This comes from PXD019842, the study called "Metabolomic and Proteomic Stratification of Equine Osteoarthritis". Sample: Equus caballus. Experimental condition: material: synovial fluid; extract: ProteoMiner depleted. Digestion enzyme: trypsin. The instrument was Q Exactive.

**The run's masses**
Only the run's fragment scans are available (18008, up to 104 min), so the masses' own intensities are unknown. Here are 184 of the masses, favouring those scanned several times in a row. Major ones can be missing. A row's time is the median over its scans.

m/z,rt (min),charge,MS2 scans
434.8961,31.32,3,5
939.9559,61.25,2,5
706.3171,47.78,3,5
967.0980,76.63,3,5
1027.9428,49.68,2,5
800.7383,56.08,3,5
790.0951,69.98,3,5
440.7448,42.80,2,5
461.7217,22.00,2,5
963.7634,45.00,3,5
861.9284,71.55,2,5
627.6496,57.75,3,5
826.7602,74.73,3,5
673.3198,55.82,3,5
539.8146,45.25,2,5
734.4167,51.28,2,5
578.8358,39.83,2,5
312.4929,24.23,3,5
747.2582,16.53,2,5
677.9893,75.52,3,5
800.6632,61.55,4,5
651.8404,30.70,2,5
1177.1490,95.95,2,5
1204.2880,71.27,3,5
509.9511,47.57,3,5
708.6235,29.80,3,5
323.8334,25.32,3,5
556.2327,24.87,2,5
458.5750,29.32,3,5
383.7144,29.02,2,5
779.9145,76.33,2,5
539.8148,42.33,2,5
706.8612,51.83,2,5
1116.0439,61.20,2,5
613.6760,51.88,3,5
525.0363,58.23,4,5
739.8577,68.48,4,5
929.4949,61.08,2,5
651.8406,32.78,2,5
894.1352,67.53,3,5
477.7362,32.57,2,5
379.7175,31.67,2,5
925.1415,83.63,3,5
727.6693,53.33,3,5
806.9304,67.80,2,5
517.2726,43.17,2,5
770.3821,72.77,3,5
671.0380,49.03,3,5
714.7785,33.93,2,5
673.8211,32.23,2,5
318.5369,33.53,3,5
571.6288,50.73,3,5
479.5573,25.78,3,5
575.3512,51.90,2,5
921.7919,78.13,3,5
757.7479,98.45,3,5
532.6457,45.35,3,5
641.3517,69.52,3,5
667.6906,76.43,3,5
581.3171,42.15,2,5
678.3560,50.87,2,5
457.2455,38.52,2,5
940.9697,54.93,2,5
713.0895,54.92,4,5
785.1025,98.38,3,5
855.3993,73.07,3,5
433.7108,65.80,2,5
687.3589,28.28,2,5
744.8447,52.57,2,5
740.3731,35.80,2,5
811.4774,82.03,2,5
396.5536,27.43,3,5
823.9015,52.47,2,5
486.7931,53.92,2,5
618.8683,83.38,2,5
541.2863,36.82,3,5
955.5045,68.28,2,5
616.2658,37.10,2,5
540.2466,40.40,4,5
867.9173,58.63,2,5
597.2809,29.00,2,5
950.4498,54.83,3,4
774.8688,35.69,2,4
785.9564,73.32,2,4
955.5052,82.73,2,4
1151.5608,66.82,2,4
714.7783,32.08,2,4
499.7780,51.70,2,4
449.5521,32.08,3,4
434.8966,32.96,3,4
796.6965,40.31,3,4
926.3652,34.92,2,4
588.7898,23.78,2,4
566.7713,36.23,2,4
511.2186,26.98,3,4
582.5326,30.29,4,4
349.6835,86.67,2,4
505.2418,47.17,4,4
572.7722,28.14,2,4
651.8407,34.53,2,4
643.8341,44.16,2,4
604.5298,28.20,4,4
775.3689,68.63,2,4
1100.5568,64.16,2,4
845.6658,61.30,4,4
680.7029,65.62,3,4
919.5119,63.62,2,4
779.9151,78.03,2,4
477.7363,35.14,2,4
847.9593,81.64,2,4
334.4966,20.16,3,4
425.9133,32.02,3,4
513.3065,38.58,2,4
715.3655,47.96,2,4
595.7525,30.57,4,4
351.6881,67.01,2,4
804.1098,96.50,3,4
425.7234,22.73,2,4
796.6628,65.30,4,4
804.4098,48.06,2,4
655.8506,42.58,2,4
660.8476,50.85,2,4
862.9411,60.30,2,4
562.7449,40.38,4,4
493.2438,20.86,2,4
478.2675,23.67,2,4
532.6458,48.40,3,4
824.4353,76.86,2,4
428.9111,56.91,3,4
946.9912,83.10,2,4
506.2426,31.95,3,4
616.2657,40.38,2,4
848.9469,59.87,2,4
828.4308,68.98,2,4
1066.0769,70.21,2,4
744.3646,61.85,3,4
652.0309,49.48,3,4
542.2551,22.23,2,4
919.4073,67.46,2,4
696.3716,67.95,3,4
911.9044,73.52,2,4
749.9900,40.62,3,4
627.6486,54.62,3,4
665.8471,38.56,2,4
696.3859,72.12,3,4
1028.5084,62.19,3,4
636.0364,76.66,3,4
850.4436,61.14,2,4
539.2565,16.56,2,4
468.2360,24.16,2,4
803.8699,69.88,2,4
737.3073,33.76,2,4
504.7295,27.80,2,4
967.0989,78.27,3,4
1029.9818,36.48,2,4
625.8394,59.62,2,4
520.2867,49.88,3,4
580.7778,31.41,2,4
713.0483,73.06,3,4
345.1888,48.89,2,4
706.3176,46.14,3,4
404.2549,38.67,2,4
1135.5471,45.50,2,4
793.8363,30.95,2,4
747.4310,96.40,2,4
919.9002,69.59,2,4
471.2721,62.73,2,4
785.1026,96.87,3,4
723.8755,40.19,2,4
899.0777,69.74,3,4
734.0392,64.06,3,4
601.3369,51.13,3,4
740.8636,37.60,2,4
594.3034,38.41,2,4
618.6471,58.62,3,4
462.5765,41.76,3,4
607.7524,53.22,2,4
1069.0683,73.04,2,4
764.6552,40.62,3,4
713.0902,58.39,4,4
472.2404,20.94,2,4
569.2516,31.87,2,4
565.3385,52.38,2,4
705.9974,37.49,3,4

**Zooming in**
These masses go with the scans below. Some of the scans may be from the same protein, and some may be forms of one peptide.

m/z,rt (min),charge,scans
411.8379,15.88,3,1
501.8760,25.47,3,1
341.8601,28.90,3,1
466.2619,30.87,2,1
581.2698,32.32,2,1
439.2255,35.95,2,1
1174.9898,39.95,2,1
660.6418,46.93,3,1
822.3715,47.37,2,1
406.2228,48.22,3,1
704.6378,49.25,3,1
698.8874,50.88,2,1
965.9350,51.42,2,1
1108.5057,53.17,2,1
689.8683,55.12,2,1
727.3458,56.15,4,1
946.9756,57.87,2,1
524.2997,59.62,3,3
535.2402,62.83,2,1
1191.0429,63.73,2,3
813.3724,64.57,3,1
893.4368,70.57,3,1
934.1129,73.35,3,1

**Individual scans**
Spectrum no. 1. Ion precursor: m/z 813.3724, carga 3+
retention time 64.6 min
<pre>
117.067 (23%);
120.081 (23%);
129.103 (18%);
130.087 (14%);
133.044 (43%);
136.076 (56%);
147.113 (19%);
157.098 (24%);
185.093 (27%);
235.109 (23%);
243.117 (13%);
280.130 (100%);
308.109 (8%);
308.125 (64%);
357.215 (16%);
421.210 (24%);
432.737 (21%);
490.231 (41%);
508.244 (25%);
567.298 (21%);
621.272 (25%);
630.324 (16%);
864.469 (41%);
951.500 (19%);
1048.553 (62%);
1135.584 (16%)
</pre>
Peptide: (+57.02)-SYLSMVGSC(+57.02)C(+57.02)TSPSPTVC(+57.02)FLK
Match confidence: 35%
Not ruled out: -
Matched peaks: a1 (117.067), imm(F) (120.081), y1-18 (129.103), y1-17 (130.087), imm(C(cam)) (133.044), imm(Y) (136.076), y1 (147.113), int VG (157.098), int SP (185.093), a2 (280.130), int C(+57.02)F (308.109), b2 (308.125), b3 (421.210), y7(2+) (432.737), b4-18 (490.231), b4 (508.244), y4 (567.298), b5-18 (621.272), y7 (864.469), y8 (951.500), y9 (1048.553), y10 (1135.584)

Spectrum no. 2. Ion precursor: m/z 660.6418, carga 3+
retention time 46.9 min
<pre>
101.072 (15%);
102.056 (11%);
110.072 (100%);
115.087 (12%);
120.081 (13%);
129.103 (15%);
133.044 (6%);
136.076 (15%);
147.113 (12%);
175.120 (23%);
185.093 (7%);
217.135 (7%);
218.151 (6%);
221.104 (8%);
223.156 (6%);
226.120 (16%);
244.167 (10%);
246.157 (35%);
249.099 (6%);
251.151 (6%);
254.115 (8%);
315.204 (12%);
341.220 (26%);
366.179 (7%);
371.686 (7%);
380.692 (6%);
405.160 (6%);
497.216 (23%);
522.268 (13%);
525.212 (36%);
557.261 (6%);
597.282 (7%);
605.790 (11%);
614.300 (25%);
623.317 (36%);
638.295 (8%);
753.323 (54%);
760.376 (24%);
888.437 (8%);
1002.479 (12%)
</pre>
Peptide: (-17.03)-QFEHLDPQNQHTFEAR
Match confidence: 99%
Not ruled out: -
Matched peaks: imm(Q) (101.072), imm(E) (102.056), imm(H) (110.072), imm(F) (120.081), y1 (175.120), int HL-28 (223.156), int PQ (226.120), y2 (246.157), int HL (251.151), int HLD (366.179), y6-18(2+) (371.686), y6(2+) (380.692), a4 (497.216), y4 (522.268), b4 (525.212), y9-17(2+) (557.261), y10-17(2+) (605.790), y10(2+) (614.300), y5 (623.317), b5 (638.295), b6 (753.323), y6 (760.376), y7 (888.437), y8 (1002.479)

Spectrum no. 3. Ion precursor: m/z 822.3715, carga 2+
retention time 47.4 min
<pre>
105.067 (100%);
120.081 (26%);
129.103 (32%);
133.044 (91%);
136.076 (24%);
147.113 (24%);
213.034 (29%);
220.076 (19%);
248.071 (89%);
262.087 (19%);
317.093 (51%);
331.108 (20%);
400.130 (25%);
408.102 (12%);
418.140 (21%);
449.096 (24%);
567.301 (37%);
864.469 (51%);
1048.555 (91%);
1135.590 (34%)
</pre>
Peptide: SC(+57.02)C(+57.02)TSPSPTVC(+57.02)FLK
Match confidence: 99%
Not ruled out: -
Matched peaks: imm(F) (120.081), y1-18 (129.103), imm(C(cam)) (133.044), y1 (147.113), a2 (220.076), b2 (248.071), int C(+57.02)T (262.087), b3 (408.102), y4 (567.301), y7 (864.469), y9 (1048.555), y10 (1135.590)

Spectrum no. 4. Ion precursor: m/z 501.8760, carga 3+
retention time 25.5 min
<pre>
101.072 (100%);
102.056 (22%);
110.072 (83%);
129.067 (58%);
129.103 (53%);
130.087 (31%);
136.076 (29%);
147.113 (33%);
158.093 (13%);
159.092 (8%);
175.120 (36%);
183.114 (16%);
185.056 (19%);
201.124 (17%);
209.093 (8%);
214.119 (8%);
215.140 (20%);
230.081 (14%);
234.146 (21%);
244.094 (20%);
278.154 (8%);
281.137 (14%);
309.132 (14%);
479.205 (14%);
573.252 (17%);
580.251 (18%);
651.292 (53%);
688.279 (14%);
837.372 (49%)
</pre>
Peptide: GADDGGGHWATSGC(+57.02)R
Match confidence: 99%
Not ruled out: -
Matched peaks: a2 (101.072), imm(H) (110.072), b2 (129.067), y1-17 (158.093), imm(W) (159.092), y1 (175.120), b3 (244.094), int GGGH (309.132), y4 (479.205), y11(2+) (573.252), y5 (580.251), y6 (651.292), y13(2+) (688.279), y7 (837.372)

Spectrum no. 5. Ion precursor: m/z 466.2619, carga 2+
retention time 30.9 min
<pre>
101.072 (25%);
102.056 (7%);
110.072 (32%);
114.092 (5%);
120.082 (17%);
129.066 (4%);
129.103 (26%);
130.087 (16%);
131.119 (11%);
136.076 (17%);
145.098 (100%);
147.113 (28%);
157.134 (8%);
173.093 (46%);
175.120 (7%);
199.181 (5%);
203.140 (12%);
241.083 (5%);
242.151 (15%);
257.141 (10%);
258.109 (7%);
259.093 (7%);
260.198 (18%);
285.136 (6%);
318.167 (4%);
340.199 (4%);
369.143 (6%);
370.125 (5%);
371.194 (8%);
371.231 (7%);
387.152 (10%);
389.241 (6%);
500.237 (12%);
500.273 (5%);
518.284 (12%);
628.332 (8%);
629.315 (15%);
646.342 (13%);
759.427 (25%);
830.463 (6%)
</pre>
Peptide: TALQEEIK
Match confidence: 99%
Not ruled out: -
Matched peaks: imm(Q) (101.072), imm(E) (102.056), y1-18 (129.103), y1-17 (130.087), a2 (145.098), y1 (147.113), b2 (173.093), int EE-18 (241.083), int LQ (242.151), int QE (258.109), int EE (259.093), y2 (260.198), int QEE-18 (369.143), int LQE (371.194), y3-18 (371.231), int QEE (387.152), y3 (389.241), int LQEE (500.237), y4-18 (500.273), y4 (518.284), y5-18 (628.332), y5-17 (629.315), y5 (646.342), y6 (759.427), y7 (830.463)

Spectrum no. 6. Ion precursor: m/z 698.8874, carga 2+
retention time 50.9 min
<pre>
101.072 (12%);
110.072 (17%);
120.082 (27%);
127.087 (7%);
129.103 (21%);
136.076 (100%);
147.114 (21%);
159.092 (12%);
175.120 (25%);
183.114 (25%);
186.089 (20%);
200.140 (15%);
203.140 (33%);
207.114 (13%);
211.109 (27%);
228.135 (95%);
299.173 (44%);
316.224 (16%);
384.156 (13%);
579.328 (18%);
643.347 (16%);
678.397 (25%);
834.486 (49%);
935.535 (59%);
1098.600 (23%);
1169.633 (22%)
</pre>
Peptide: LNAYTGVVYLQR
Match confidence: 99%
Not ruled out: -
Matched peaks: imm(Q) (101.072), imm(Y) (136.076), y1 (175.120), int NA (186.089), a2 (200.140), b2-17 (211.109), b2 (228.135), b3 (299.173), y4 (579.328), y5 (678.397), y7 (834.486), y8 (935.535), y9 (1098.600), y10 (1169.633)

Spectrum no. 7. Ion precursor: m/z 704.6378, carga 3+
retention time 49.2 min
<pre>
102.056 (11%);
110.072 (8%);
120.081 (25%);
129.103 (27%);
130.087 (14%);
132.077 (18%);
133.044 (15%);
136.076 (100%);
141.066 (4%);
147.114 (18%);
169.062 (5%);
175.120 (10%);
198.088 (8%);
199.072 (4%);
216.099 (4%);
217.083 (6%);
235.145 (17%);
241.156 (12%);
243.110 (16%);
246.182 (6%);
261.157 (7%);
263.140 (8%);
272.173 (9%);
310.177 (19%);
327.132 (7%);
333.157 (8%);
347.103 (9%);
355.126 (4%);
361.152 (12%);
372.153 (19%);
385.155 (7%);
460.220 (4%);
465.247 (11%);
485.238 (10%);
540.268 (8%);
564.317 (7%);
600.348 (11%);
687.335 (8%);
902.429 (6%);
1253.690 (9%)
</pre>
Peptide: (+57.02)-GQELC(+57.02)ADYSENTFTEYK
Match confidence: 70%
Not ruled out: -
Matched peaks: imm(E) (102.056), imm(F) (120.081), y1-18 (129.103), y1-17 (130.087), imm(C(cam)) (133.044), imm(Y) (136.076), y1 (147.114), int NT-18 (198.088), int SE-18 (199.072), int NT (216.099), int SE (217.083), b2 (243.110), y2 (310.177), int C(+57.02)AD (347.103), b3-17 (355.126), b3 (372.153), b4 (485.238), y4 (540.268), y5 (687.335), y7 (902.429)

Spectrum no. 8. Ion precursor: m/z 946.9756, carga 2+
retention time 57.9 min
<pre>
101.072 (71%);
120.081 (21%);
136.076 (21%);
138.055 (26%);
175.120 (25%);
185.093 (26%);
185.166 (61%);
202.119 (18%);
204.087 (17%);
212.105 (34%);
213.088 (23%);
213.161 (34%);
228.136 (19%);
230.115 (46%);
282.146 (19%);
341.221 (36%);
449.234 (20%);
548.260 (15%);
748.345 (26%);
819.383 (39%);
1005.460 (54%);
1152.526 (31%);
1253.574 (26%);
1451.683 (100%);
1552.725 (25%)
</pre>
Peptide: LVQTPTTFWAAENVC(+57.02)R
Match confidence: 99%
Not ruled out: -
Matched peaks: imm(Q) (101.072), imm(F) (120.081), y1 (175.120), a2 (185.166), int QT-28 (202.119), int QT-18 (212.105), b2 (213.161), int VQ (228.136), int QT (230.115), b3 (341.221), y4 (548.260), y6 (748.345), y7 (819.383), y8 (1005.460), y9 (1152.526), y10 (1253.574), y12 (1451.683), y13 (1552.725)

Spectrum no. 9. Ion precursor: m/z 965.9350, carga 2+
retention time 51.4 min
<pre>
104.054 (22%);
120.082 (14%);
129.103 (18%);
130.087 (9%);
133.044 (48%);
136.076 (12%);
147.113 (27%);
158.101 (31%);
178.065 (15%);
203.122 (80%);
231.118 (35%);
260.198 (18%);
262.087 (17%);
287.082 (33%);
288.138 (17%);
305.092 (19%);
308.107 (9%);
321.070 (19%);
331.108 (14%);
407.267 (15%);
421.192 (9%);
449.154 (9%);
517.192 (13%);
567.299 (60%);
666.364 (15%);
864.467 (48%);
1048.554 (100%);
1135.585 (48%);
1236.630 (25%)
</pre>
Against scan 3, this peptide measures about 287.13 Da heavier. Recurring here: that scan's y1, y4, y7, y9 and y10.
Peptide: MVGSC(+57.02)C(+57.02)TSPSPTVC(+57.02)FLK
Match confidence: 99%
Not ruled out: -
Matched peaks: imm(M) (104.054), imm(F) (120.082), y1-18 (129.103), y1-17 (130.087), imm(C(cam)) (133.044), y1 (147.113), a2 (203.122), b2 (231.118), y2 (260.198), int C(+57.02)T (262.087), int GSC(+57.02)-18 (287.082), b3 (288.138), int GSC(+57.02) (305.092), int C(+57.02)F (308.107), int C(+57.02)C(+57.02) (321.070), y3 (407.267), int C(+57.02)FL (421.192), b5-18 (517.192), y4 (567.299), y5 (666.364), y7 (864.467), y9 (1048.554), y10 (1135.585), y11 (1236.630)

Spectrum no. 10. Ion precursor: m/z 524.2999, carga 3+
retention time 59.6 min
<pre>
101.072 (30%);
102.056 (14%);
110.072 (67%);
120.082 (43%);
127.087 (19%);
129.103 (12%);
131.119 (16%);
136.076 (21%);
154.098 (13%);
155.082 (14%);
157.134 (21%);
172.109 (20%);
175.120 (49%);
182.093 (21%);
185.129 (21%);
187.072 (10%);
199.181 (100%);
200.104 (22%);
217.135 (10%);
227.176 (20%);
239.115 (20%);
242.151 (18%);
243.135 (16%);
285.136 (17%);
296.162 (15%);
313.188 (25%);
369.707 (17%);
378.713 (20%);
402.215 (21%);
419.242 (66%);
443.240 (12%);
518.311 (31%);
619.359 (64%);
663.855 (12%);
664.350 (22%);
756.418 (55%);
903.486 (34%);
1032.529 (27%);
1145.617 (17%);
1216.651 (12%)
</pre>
Peptide: ILQALEFHTVPFR
Match confidence: 99%
Not ruled out: -
Matched peaks: imm(Q) (101.072), imm(E) (102.056), imm(H) (110.072), imm(F) (120.082), int AL-28 (157.134), int QA-28 (172.109), y1 (175.120), int AL (185.129), a2 (199.181), int QA (200.104), b2 (227.176), int HT (239.115), int LQ (242.151), int LE (243.135), int FH (285.136), int LQA (313.188), y6-18(2+) (369.707), y6(2+) (378.713), y3-17 (402.215), y3 (419.242), y7-18(2+) (443.240), y4 (518.311), y5 (619.359), y11-18(2+) (663.855), y11-17(2+) (664.350), y6 (756.418), y7 (903.486), y8 (1032.529), y9 (1145.617), y10 (1216.651)

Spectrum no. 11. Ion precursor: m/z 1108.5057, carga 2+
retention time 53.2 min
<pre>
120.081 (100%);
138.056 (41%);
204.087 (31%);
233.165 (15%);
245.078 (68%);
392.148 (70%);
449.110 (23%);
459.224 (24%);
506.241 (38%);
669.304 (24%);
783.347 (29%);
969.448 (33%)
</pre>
Peptide: EDFILQNEEESVNYC(+57.02)QAK
Match confidence: 90%
Not ruled out: -
Matched peaks: imm(F) (120.081), b2 (245.078), b3 (392.148), y4 (506.241), y5 (669.304), y6 (783.347), y8 (969.448)

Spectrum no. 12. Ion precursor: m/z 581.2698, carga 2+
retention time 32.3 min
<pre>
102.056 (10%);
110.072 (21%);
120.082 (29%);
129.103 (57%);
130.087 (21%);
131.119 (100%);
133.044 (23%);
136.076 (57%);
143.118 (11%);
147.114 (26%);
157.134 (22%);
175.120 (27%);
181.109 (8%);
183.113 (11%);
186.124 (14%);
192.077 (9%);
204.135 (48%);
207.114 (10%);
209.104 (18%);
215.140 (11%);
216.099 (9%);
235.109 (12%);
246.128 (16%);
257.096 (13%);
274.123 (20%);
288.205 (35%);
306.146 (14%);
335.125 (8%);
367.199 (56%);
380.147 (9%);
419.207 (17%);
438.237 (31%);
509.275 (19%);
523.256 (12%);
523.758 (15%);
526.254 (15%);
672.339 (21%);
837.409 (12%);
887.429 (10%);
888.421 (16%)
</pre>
Peptide: IC(+57.02)SQ(+0.98)YAAYGK
Match confidence: 50%
Not ruled out: LC(+57.02)SQ(+0.98)YAAYGK (prob. 50%)
Matched peaks (best match): y1-18 (129.103), y1-17 (130.087), imm(C(cam)) (133.044), imm(Y) (136.076), y1 (147.114), y2-18 (186.124), y2 (204.135), a2 (246.128), b2 (274.123), int YAA (306.146), y3 (367.199), int SQ(+0.98)Y (380.147), y4 (438.237), y5 (509.275), y6 (672.339), y8 (888.421)

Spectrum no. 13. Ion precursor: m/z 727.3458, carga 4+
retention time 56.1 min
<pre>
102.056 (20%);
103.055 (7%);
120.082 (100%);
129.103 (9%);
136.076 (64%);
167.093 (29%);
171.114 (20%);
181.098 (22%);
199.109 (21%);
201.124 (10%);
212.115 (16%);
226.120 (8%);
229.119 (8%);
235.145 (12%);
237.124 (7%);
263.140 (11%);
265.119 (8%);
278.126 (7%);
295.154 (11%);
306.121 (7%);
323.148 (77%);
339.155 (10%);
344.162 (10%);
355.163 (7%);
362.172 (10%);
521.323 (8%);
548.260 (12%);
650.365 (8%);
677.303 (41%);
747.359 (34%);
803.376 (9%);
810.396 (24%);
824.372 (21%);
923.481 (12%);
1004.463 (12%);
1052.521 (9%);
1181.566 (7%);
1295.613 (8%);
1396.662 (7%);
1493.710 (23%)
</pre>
Peptide: (+57.02)-HQPQEFPTYVEPTNEEIC(+57.02)EAFRK
Match confidence: 45%
Not ruled out: H(+57.02)QPQEFPTYVEPTNEEIC(+57.02)EAFRK (prob. 30%)
Matched peaks (best match): imm(E) (102.056), imm(F) (120.082), y1-18 (129.103), imm(Y) (136.076), a1 (167.093), int PT-28 (171.114), int PT-18 (181.098), int PT (199.109), int VE-28 (201.124), int QP (226.120), int VE (229.119), int YV-28 (235.145), int TY-28 (237.124), int YV (263.140), int TY (265.119), a2 (295.154), b2-17 (306.121), b2 (323.148), b5(2+) (339.155), int PTY-18 (344.162), int PQE (355.163), int PTY (362.172), y4 (521.323), b4 (548.260), y5 (650.365), b5 (677.303), y12(2+) (747.359), y13-17(2+) (803.376), y6 (810.396), b6 (824.372), y7 (923.481), b8-18 (1004.463), y8 (1052.521), y9 (1181.566), y10 (1295.613), y11 (1396.662), y12 (1493.710)

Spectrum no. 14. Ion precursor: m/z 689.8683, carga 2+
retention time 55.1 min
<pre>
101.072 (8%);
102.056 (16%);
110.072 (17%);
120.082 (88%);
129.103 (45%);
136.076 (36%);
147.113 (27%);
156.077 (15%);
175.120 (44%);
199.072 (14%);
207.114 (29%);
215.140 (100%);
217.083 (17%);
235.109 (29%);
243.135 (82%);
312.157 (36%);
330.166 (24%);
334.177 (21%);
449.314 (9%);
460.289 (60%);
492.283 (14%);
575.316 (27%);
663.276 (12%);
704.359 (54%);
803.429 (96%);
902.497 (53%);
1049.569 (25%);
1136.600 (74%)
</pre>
Peptide: IESFVVEDIATR
Match confidence: 99%
Not ruled out: -
Matched peaks: imm(E) (102.056), imm(F) (120.082), y1 (175.120), int ES-18 (199.072), int SF-28 (207.114), a2 (215.140), int ES (217.083), int SF (235.109), b2 (243.135), b3-18 (312.157), b3 (330.166), int SFV (334.177), y4 (460.289), y5 (575.316), y6 (704.359), y7 (803.429), y8 (902.497), y9 (1049.569), y10 (1136.600)

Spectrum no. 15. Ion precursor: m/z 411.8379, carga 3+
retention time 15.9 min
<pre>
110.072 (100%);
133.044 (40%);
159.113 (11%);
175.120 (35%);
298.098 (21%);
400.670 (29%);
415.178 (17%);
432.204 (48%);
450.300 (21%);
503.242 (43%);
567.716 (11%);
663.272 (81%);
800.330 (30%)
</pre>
Peptide: VSSC(+57.02)HC(+57.02)APC(+57.02)R
Match confidence: 99%
Not ruled out: -
Matched peaks: imm(H) (110.072), imm(C(cam)) (133.044), a2 (159.113), y1 (175.120), int C(+57.02)H (298.098), y6(2+) (400.670), y3-17 (415.178), y3 (432.204), y4 (503.242), y9(2+) (567.716), y5 (663.272), y6 (800.330)

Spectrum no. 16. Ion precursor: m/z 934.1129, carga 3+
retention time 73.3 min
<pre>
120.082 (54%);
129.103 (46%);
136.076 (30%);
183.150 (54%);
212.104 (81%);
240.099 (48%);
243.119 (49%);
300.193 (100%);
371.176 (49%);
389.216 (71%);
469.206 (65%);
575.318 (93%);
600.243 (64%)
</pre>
Peptide: (+42.01)-ASGPNMMAPIC(+57.02)LVENNNEQLSVNQK
Match confidence: 60%
Not ruled out: -
Matched peaks: y1-18 (129.103), int PN (212.104), b3-18 (240.099), int LSV (300.193), int PIC(+57.02) (371.176), y3 (389.216), b5 (469.206), y5 (575.318), b6 (600.243)

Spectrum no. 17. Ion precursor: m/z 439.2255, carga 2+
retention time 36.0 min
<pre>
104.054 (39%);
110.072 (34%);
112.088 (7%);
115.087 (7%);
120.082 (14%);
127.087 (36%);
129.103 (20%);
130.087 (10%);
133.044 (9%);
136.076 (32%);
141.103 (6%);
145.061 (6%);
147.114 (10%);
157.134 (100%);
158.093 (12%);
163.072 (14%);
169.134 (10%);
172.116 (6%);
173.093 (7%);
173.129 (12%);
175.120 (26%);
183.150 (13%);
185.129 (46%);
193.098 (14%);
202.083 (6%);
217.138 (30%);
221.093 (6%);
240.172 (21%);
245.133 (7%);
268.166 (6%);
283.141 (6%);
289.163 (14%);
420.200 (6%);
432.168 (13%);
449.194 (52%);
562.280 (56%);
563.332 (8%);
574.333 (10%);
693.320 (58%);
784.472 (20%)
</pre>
Peptide: ALMLC(+57.02)GGR
Match confidence: 99%
Not ruled out: -
Matched peaks: imm(M) (104.054), imm(R-17) (112.088), imm(C(cam)) (133.044), a2 (157.134), y1-17 (158.093), y1 (175.120), b2 (185.129), int LM-28 (217.138), int LM (245.133), y3 (289.163), y4-17 (432.168), y4 (449.194), y5 (562.280), y6 (693.320)

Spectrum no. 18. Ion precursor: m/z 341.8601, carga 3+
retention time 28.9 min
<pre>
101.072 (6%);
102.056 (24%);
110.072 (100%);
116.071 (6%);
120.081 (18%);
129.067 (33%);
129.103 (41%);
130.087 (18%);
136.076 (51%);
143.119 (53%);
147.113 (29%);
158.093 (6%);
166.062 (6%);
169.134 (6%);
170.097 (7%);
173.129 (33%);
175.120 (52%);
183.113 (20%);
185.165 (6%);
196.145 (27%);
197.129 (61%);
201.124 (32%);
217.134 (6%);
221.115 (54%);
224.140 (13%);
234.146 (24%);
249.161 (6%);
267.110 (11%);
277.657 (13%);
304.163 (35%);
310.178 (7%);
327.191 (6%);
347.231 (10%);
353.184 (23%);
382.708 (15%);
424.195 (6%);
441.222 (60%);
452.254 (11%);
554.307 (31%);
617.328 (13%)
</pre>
Peptide: QIEVLHER
Match confidence: 99%
Not ruled out: -
Matched peaks: a1 (101.072), imm(E) (102.056), imm(H) (110.072), y1-17 (158.093), y1 (175.120), y3(2+) (221.115), b2-18 (224.140), int HE (267.110), y4(2+) (277.657), y2 (304.163), y5(2+) (327.191), b3-18 (353.184), y6-18(2+) (382.708), y3-17 (424.195), y3 (441.222), b4-18 (452.254), y4 (554.307)

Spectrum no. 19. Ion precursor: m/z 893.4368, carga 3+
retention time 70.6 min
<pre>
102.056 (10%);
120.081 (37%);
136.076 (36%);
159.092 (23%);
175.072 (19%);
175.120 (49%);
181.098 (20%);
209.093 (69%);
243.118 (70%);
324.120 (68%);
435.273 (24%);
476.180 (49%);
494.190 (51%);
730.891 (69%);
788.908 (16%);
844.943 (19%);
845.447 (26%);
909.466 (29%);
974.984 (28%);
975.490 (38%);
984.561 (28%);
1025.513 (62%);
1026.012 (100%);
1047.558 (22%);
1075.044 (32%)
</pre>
Peptide: EPDSTVTMELDAEC(+57.02)VPVVRDFIR
Match confidence: 90%
Not ruled out: -
Matched peaks: a1 (102.056), imm(F) (120.081), y1 (175.120), b2-18 (209.093), b3-18 (324.120), y3 (435.273), y12(2+) (730.891), y14(2+) (844.943), y14(2+) M+1 (845.447), y15(2+) (909.466), y16(2+) (974.984), y16(2+) M+1 (975.490), y8-17 (984.561), y17(2+) (1025.513), y17(2+) M+1 (1026.012), y18(2+) (1075.044)

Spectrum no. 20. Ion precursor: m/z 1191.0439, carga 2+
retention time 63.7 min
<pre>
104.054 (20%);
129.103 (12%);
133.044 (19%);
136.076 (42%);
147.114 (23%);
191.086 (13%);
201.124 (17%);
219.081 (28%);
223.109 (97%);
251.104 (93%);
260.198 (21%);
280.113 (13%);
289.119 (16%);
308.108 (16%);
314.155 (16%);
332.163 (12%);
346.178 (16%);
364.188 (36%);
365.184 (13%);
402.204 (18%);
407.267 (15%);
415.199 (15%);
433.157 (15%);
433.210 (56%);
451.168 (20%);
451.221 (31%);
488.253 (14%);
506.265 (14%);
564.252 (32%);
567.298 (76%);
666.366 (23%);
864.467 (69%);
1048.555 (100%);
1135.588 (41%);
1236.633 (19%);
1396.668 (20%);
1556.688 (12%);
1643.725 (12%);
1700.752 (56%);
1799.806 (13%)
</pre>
Compared with scan 9, the neutral mass is about 450.22 Da heavier. Recurring here: scan 9's y2, y3, y4, y5, y7, y9, y10 and y11.
Peptide: SYLSMVGSC(+57.02)C(+57.02)TSPSPTVC(+57.02)FLK
Match confidence: 99%
Not ruled out: -
Matched peaks: imm(M) (104.054), y1-18 (129.103), imm(C(cam)) (133.044), imm(Y) (136.076), y1 (147.114), int SM-28 (191.086), int LS (201.124), int SM (219.081), a2 (223.109), b2 (251.104), y2 (260.198), int C(+57.02)F-28 (280.113), int C(+57.02)F (308.108), int LSM-18 (314.155), int LSM (332.163), b3-18 (346.178), b3 (364.188), y3 (407.267), b4-18 (433.210), b4 (451.221), b5-18 (564.252), y4 (567.298), y5 (666.366), y7 (864.467), y9 (1048.555), y10 (1135.588), y11 (1236.633), y12 (1396.668), y13 (1556.688), y14 (1643.725), y15 (1700.752), y16 (1799.806)

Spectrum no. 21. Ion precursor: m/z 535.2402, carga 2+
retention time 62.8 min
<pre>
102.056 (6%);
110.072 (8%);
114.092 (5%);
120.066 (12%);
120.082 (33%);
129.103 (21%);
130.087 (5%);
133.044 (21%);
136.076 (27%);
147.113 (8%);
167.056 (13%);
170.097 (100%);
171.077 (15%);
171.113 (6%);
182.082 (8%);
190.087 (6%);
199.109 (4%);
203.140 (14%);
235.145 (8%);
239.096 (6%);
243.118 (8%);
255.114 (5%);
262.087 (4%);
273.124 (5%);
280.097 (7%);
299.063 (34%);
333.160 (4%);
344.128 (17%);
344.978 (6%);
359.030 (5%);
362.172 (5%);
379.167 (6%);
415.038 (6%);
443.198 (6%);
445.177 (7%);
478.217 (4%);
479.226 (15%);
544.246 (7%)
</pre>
Peptide: TPMDVFVC(+57.02)T
Match confidence: 90%
Not ruled out: -
Matched peaks: y1-18 (102.056), y1 (120.066), imm(F) (120.082), imm(C(cam)) (133.044), a2 (171.113), b2 (199.109), y2-18 (262.087), y2 (280.097), y3 (379.167), b4 (445.177), b5 (544.246)

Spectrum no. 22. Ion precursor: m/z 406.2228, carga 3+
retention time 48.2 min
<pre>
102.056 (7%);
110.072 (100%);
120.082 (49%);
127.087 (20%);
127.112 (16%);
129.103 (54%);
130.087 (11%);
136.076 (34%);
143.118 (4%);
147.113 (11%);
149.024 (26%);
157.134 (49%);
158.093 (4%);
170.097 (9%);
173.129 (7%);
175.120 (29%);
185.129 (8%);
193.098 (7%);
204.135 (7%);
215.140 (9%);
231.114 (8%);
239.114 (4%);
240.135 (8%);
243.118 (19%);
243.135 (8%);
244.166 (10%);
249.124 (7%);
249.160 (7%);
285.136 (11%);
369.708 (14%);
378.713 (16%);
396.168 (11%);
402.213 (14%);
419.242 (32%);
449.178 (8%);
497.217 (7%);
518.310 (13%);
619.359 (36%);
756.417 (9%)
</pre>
Against scan 10, the neutral mass is about 354.23 Da lighter. Recurring here: scan 10's y1, y3, y4, y5, y6 and y6(2+).
Peptide: ALEFHTVPFR
Match confidence: 99%
Not ruled out: -
Matched peaks: imm(E) (102.056), imm(H) (110.072), imm(F) (120.082), a2 (157.134), y1-17 (158.093), y1 (175.120), b2 (185.129), int LE-28 (215.140), int HT (239.114), int LE (243.135), int FH (285.136), y6-18(2+) (369.708), y6(2+) (378.713), y3-17 (402.213), y3 (419.242), y4 (518.310), y5 (619.359), y6 (756.417)

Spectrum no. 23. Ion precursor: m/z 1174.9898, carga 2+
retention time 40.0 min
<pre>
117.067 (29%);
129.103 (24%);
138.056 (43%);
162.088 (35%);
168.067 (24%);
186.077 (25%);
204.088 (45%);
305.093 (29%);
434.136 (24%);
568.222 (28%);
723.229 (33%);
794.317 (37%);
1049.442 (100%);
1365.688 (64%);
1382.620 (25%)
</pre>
Peptide: (+57.02)-SC(+57.02)ESDSPFPVHPGTPEC(+57.02)C(+57.02)TK
Match confidence: 40%
Not ruled out: -
Matched peaks: a1 (117.067), y1-18 (129.103), b2 (305.093), b3 (434.136), y4 (568.222), b6 (723.229), y6 (794.317), y9 (1049.442), y12 (1382.620)

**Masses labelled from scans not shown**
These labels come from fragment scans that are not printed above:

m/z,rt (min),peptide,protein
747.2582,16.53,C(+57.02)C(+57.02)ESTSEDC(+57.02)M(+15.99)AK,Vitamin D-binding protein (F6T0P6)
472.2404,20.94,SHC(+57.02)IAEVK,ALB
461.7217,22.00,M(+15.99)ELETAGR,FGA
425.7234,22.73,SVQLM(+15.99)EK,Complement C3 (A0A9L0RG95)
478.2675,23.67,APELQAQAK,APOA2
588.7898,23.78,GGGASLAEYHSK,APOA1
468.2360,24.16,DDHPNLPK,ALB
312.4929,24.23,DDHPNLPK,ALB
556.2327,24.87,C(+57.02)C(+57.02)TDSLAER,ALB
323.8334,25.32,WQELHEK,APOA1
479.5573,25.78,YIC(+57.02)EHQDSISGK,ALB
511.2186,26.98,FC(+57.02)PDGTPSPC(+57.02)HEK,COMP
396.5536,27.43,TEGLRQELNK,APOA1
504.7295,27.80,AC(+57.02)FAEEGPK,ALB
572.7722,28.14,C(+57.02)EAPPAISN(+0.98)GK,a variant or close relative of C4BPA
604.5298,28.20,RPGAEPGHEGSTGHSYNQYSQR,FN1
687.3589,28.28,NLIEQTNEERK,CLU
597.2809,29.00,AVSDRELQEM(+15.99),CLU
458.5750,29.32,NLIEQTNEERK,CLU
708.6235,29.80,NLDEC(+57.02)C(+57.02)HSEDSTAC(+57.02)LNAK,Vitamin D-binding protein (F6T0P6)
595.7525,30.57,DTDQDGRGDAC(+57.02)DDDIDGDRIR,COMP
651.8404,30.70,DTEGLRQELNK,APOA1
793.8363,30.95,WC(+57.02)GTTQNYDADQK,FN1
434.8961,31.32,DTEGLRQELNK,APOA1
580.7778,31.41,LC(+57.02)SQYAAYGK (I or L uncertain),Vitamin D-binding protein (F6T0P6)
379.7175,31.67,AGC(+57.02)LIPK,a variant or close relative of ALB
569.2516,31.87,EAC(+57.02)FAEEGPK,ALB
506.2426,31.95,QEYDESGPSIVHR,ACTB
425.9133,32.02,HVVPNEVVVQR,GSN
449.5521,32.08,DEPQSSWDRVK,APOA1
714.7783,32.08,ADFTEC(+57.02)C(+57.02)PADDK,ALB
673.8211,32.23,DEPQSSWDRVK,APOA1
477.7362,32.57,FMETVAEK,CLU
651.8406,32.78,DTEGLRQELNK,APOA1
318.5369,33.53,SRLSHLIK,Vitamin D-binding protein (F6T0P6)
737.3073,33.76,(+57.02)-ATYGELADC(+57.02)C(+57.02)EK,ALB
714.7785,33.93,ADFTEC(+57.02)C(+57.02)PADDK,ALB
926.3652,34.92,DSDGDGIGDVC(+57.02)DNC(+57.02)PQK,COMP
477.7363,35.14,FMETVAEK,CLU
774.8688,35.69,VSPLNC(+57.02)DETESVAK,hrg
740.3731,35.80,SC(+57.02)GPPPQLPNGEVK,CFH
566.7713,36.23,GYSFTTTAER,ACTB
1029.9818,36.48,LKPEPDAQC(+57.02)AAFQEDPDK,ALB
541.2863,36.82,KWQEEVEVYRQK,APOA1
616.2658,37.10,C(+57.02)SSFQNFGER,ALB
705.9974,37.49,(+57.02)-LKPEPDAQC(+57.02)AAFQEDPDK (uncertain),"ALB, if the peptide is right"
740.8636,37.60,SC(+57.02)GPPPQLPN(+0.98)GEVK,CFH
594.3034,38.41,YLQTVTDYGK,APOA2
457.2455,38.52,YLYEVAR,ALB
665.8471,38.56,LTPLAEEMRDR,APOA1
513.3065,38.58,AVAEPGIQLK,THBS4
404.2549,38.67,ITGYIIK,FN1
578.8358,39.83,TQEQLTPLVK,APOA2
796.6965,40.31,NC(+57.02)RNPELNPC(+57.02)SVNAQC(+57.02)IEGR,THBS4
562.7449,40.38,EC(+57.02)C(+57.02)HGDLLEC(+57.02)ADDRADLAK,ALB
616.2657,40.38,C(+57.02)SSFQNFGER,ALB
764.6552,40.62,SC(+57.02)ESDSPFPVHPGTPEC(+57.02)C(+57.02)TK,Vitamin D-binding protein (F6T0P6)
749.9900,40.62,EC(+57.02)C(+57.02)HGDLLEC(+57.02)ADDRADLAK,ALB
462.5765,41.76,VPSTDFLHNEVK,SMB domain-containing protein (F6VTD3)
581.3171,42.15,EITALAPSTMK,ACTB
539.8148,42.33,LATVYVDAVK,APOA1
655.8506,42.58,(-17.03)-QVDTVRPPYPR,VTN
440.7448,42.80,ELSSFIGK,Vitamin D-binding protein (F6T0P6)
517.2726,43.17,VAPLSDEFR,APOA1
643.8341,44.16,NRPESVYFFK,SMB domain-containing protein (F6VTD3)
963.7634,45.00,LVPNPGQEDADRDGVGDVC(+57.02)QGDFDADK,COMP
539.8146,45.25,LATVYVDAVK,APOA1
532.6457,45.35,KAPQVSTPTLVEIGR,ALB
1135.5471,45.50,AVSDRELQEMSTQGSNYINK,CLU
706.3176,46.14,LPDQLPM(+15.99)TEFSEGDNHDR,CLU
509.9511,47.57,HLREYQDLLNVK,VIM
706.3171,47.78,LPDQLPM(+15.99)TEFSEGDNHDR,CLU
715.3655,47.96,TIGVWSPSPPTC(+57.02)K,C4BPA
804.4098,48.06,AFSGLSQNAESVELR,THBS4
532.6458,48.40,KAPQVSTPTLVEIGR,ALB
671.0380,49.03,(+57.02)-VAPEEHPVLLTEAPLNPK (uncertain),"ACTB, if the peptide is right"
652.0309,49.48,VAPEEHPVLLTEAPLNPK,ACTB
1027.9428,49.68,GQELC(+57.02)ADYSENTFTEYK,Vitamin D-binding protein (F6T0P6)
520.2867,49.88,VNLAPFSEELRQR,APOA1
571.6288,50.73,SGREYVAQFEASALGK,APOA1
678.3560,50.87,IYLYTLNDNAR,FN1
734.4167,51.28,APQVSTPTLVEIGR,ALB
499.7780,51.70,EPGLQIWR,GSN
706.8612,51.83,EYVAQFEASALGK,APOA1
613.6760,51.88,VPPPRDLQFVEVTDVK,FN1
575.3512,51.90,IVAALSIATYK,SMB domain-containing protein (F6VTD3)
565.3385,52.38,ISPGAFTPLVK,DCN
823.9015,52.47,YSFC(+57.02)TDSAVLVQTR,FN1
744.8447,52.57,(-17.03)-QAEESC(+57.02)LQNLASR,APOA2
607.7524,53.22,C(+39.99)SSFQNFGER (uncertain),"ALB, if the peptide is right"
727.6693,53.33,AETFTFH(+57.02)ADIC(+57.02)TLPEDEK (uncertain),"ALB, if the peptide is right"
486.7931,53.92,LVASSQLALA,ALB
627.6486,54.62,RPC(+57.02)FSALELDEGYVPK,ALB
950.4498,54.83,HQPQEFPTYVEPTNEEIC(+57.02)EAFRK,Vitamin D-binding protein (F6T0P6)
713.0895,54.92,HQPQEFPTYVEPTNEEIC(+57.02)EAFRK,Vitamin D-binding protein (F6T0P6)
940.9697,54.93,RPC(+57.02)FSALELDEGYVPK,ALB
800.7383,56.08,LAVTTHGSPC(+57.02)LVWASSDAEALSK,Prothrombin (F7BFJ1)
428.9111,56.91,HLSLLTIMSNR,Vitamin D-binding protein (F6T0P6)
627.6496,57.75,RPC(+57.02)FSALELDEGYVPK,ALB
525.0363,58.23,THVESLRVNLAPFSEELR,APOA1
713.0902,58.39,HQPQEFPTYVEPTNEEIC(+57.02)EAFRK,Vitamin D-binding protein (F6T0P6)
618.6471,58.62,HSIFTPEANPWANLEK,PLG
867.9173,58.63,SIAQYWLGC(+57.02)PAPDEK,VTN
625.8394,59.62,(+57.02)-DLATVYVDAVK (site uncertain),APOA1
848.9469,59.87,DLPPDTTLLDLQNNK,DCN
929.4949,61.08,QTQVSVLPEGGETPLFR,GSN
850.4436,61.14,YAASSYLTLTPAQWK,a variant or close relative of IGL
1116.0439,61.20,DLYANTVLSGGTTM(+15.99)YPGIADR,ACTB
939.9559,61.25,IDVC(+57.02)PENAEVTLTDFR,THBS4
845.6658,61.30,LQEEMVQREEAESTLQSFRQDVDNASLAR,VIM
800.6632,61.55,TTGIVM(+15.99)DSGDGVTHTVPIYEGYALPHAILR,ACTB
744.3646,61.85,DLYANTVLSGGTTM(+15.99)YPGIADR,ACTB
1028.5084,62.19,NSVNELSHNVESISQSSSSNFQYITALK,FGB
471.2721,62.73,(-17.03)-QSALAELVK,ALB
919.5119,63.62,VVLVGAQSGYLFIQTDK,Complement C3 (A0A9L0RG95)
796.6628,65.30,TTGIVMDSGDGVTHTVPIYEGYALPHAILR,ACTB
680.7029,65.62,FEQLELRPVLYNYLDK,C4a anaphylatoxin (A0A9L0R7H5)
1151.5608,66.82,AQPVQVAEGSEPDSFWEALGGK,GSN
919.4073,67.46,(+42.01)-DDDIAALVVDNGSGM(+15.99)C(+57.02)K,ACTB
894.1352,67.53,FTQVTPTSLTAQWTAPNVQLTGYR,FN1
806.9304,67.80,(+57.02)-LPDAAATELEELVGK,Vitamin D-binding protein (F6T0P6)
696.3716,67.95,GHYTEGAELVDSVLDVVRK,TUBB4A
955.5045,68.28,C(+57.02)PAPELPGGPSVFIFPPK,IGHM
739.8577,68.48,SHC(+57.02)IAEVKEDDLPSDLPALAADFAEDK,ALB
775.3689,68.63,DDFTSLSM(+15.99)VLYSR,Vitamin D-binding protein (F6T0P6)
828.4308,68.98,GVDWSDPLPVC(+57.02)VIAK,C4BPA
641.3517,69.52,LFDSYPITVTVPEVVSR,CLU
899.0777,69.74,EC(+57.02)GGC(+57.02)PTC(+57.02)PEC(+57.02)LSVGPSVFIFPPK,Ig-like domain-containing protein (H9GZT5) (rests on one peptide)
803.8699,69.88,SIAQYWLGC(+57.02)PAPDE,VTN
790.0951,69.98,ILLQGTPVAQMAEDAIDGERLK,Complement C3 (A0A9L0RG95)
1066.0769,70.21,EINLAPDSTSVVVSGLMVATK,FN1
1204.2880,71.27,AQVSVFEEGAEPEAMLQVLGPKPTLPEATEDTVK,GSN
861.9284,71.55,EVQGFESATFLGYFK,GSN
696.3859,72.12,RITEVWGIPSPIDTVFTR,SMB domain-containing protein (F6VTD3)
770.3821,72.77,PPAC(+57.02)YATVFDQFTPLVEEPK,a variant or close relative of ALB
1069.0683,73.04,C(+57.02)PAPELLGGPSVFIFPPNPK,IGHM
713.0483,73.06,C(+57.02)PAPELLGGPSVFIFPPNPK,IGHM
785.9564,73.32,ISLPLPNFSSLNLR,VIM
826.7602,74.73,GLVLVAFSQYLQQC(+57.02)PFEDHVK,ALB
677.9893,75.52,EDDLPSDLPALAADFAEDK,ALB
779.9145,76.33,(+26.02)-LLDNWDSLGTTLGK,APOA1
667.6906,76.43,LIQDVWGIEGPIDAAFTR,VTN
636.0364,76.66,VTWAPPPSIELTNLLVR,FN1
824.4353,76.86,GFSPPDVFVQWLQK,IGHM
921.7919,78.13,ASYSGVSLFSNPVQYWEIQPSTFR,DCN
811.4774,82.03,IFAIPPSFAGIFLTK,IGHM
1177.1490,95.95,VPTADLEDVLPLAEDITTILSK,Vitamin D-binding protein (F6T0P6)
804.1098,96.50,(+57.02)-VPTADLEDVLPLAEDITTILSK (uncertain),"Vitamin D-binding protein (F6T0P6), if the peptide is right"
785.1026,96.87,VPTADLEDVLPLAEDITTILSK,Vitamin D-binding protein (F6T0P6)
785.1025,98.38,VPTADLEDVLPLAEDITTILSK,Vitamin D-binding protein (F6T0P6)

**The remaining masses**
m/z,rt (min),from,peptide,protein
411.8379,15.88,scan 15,VSSC(+57.02)HC(+57.02)APC(+57.02)R,C8B
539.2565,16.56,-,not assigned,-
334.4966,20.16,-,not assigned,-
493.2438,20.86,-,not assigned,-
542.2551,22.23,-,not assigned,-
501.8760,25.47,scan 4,GADDGGGHWATSGC(+57.02)R,ADGRE5
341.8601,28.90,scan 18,QIEVLHER,AIG1-type G domain-containing protein (F7BTI3)
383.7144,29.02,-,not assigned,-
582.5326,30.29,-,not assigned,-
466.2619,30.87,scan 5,TALQEEIK,IQGAP1
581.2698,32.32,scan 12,IC(+57.02)SQ(+0.98)YAAYGK (I or L uncertain),Vitamin D-binding protein (F6T0P6)
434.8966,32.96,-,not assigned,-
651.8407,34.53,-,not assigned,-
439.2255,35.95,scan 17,ALMLC(+57.02)GGR,LGALS3BP
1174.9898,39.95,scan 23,(+57.02)-SC(+57.02)ESDSPFPVHPGTPEC(+57.02)C(+57.02)TK (only a guess),"Vitamin D-binding protein (F6T0P6), if the peptide is right"
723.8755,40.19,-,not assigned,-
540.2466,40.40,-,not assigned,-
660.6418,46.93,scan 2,(-17.03)-QFEHLDPQNQHTFEAR,NUCB1
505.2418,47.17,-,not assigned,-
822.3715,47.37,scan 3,SC(+57.02)C(+57.02)TSPSPTVC(+57.02)FLK,Vitamin D-binding protein (F6T0P6)
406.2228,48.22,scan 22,ALEFHTVPFR,LGALS3BP
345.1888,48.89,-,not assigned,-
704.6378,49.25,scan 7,(+57.02)-GQELC(+57.02)ADYSENTFTEYK (uncertain),"Vitamin D-binding protein (F6T0P6), if the peptide is right"
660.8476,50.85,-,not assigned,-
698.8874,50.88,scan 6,LNAYTGVVYLQR,FBLN2
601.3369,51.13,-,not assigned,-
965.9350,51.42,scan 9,MVGSC(+57.02)C(+57.02)TSPSPTVC(+57.02)FLK,Vitamin D-binding protein (F6T0P6)
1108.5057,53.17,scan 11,EDFILQNEEESVNYC(+57.02)QAK,GBP6
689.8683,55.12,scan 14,IESFVVEDIATR,RIGI
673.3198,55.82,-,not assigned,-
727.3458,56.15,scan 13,(+57.02)-HQPQEFPTYVEPTNEEIC(+57.02)EAFRK (only a guess),"Vitamin D-binding protein (F6T0P6), if the peptide is right"
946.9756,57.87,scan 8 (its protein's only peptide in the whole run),LVQTPTTFWAAENVC(+57.02)R,C-type lectin domain-containing protein (A0A3Q2I1Y5) (rests on one peptide)
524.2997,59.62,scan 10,ILQALEFHTVPFR,LGALS3BP
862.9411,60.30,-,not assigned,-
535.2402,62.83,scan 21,TPMDVFVC(+57.02)T,Vitamin D-binding protein (F6T0P6)
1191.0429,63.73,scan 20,SYLSMVGSC(+57.02)C(+57.02)TSPSPTVC(+57.02)FLK,Vitamin D-binding protein (F6T0P6)
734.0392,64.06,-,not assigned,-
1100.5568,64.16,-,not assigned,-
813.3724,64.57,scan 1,(+57.02)-SYLSMVGSC(+57.02)C(+57.02)TSPSPTVC(+57.02)FLK (only a guess),"Vitamin D-binding protein (F6T0P6), if the peptide is right"
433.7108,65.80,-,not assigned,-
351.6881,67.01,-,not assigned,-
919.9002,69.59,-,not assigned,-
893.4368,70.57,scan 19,EPDSTVTMELDAEC(+57.02)VPVVRDFIR,LGALS3BP
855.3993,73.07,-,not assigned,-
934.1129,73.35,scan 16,(+42.01)-ASGPNMMAPIC(+57.02)LVENNNEQLSVNQK (uncertain),"GBP6, if the peptide is right"
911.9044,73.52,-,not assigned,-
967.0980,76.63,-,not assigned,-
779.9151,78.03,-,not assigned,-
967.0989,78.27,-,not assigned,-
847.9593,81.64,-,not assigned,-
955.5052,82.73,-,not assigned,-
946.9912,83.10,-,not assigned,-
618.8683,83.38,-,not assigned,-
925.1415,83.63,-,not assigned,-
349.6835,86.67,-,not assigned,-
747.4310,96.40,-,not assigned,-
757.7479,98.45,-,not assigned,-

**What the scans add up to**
- Scans 3, 9, 12, 20 and 21: 5 peptides of Vitamin D-binding protein (GC, F6T0P6). These scans cover residues 195-215, 233-242 and 318-326 of its 488 residues. Scans 1, 7, 13 and 23 may belong here too.
- Scans 10, 17, 19 and 22: 4 peptides of Galectin-3-binding protein (LGALS3BP, A0A3Q2I8H8). These scans cover residues 188-210, 377-389 and 504-511 of its 567 residues.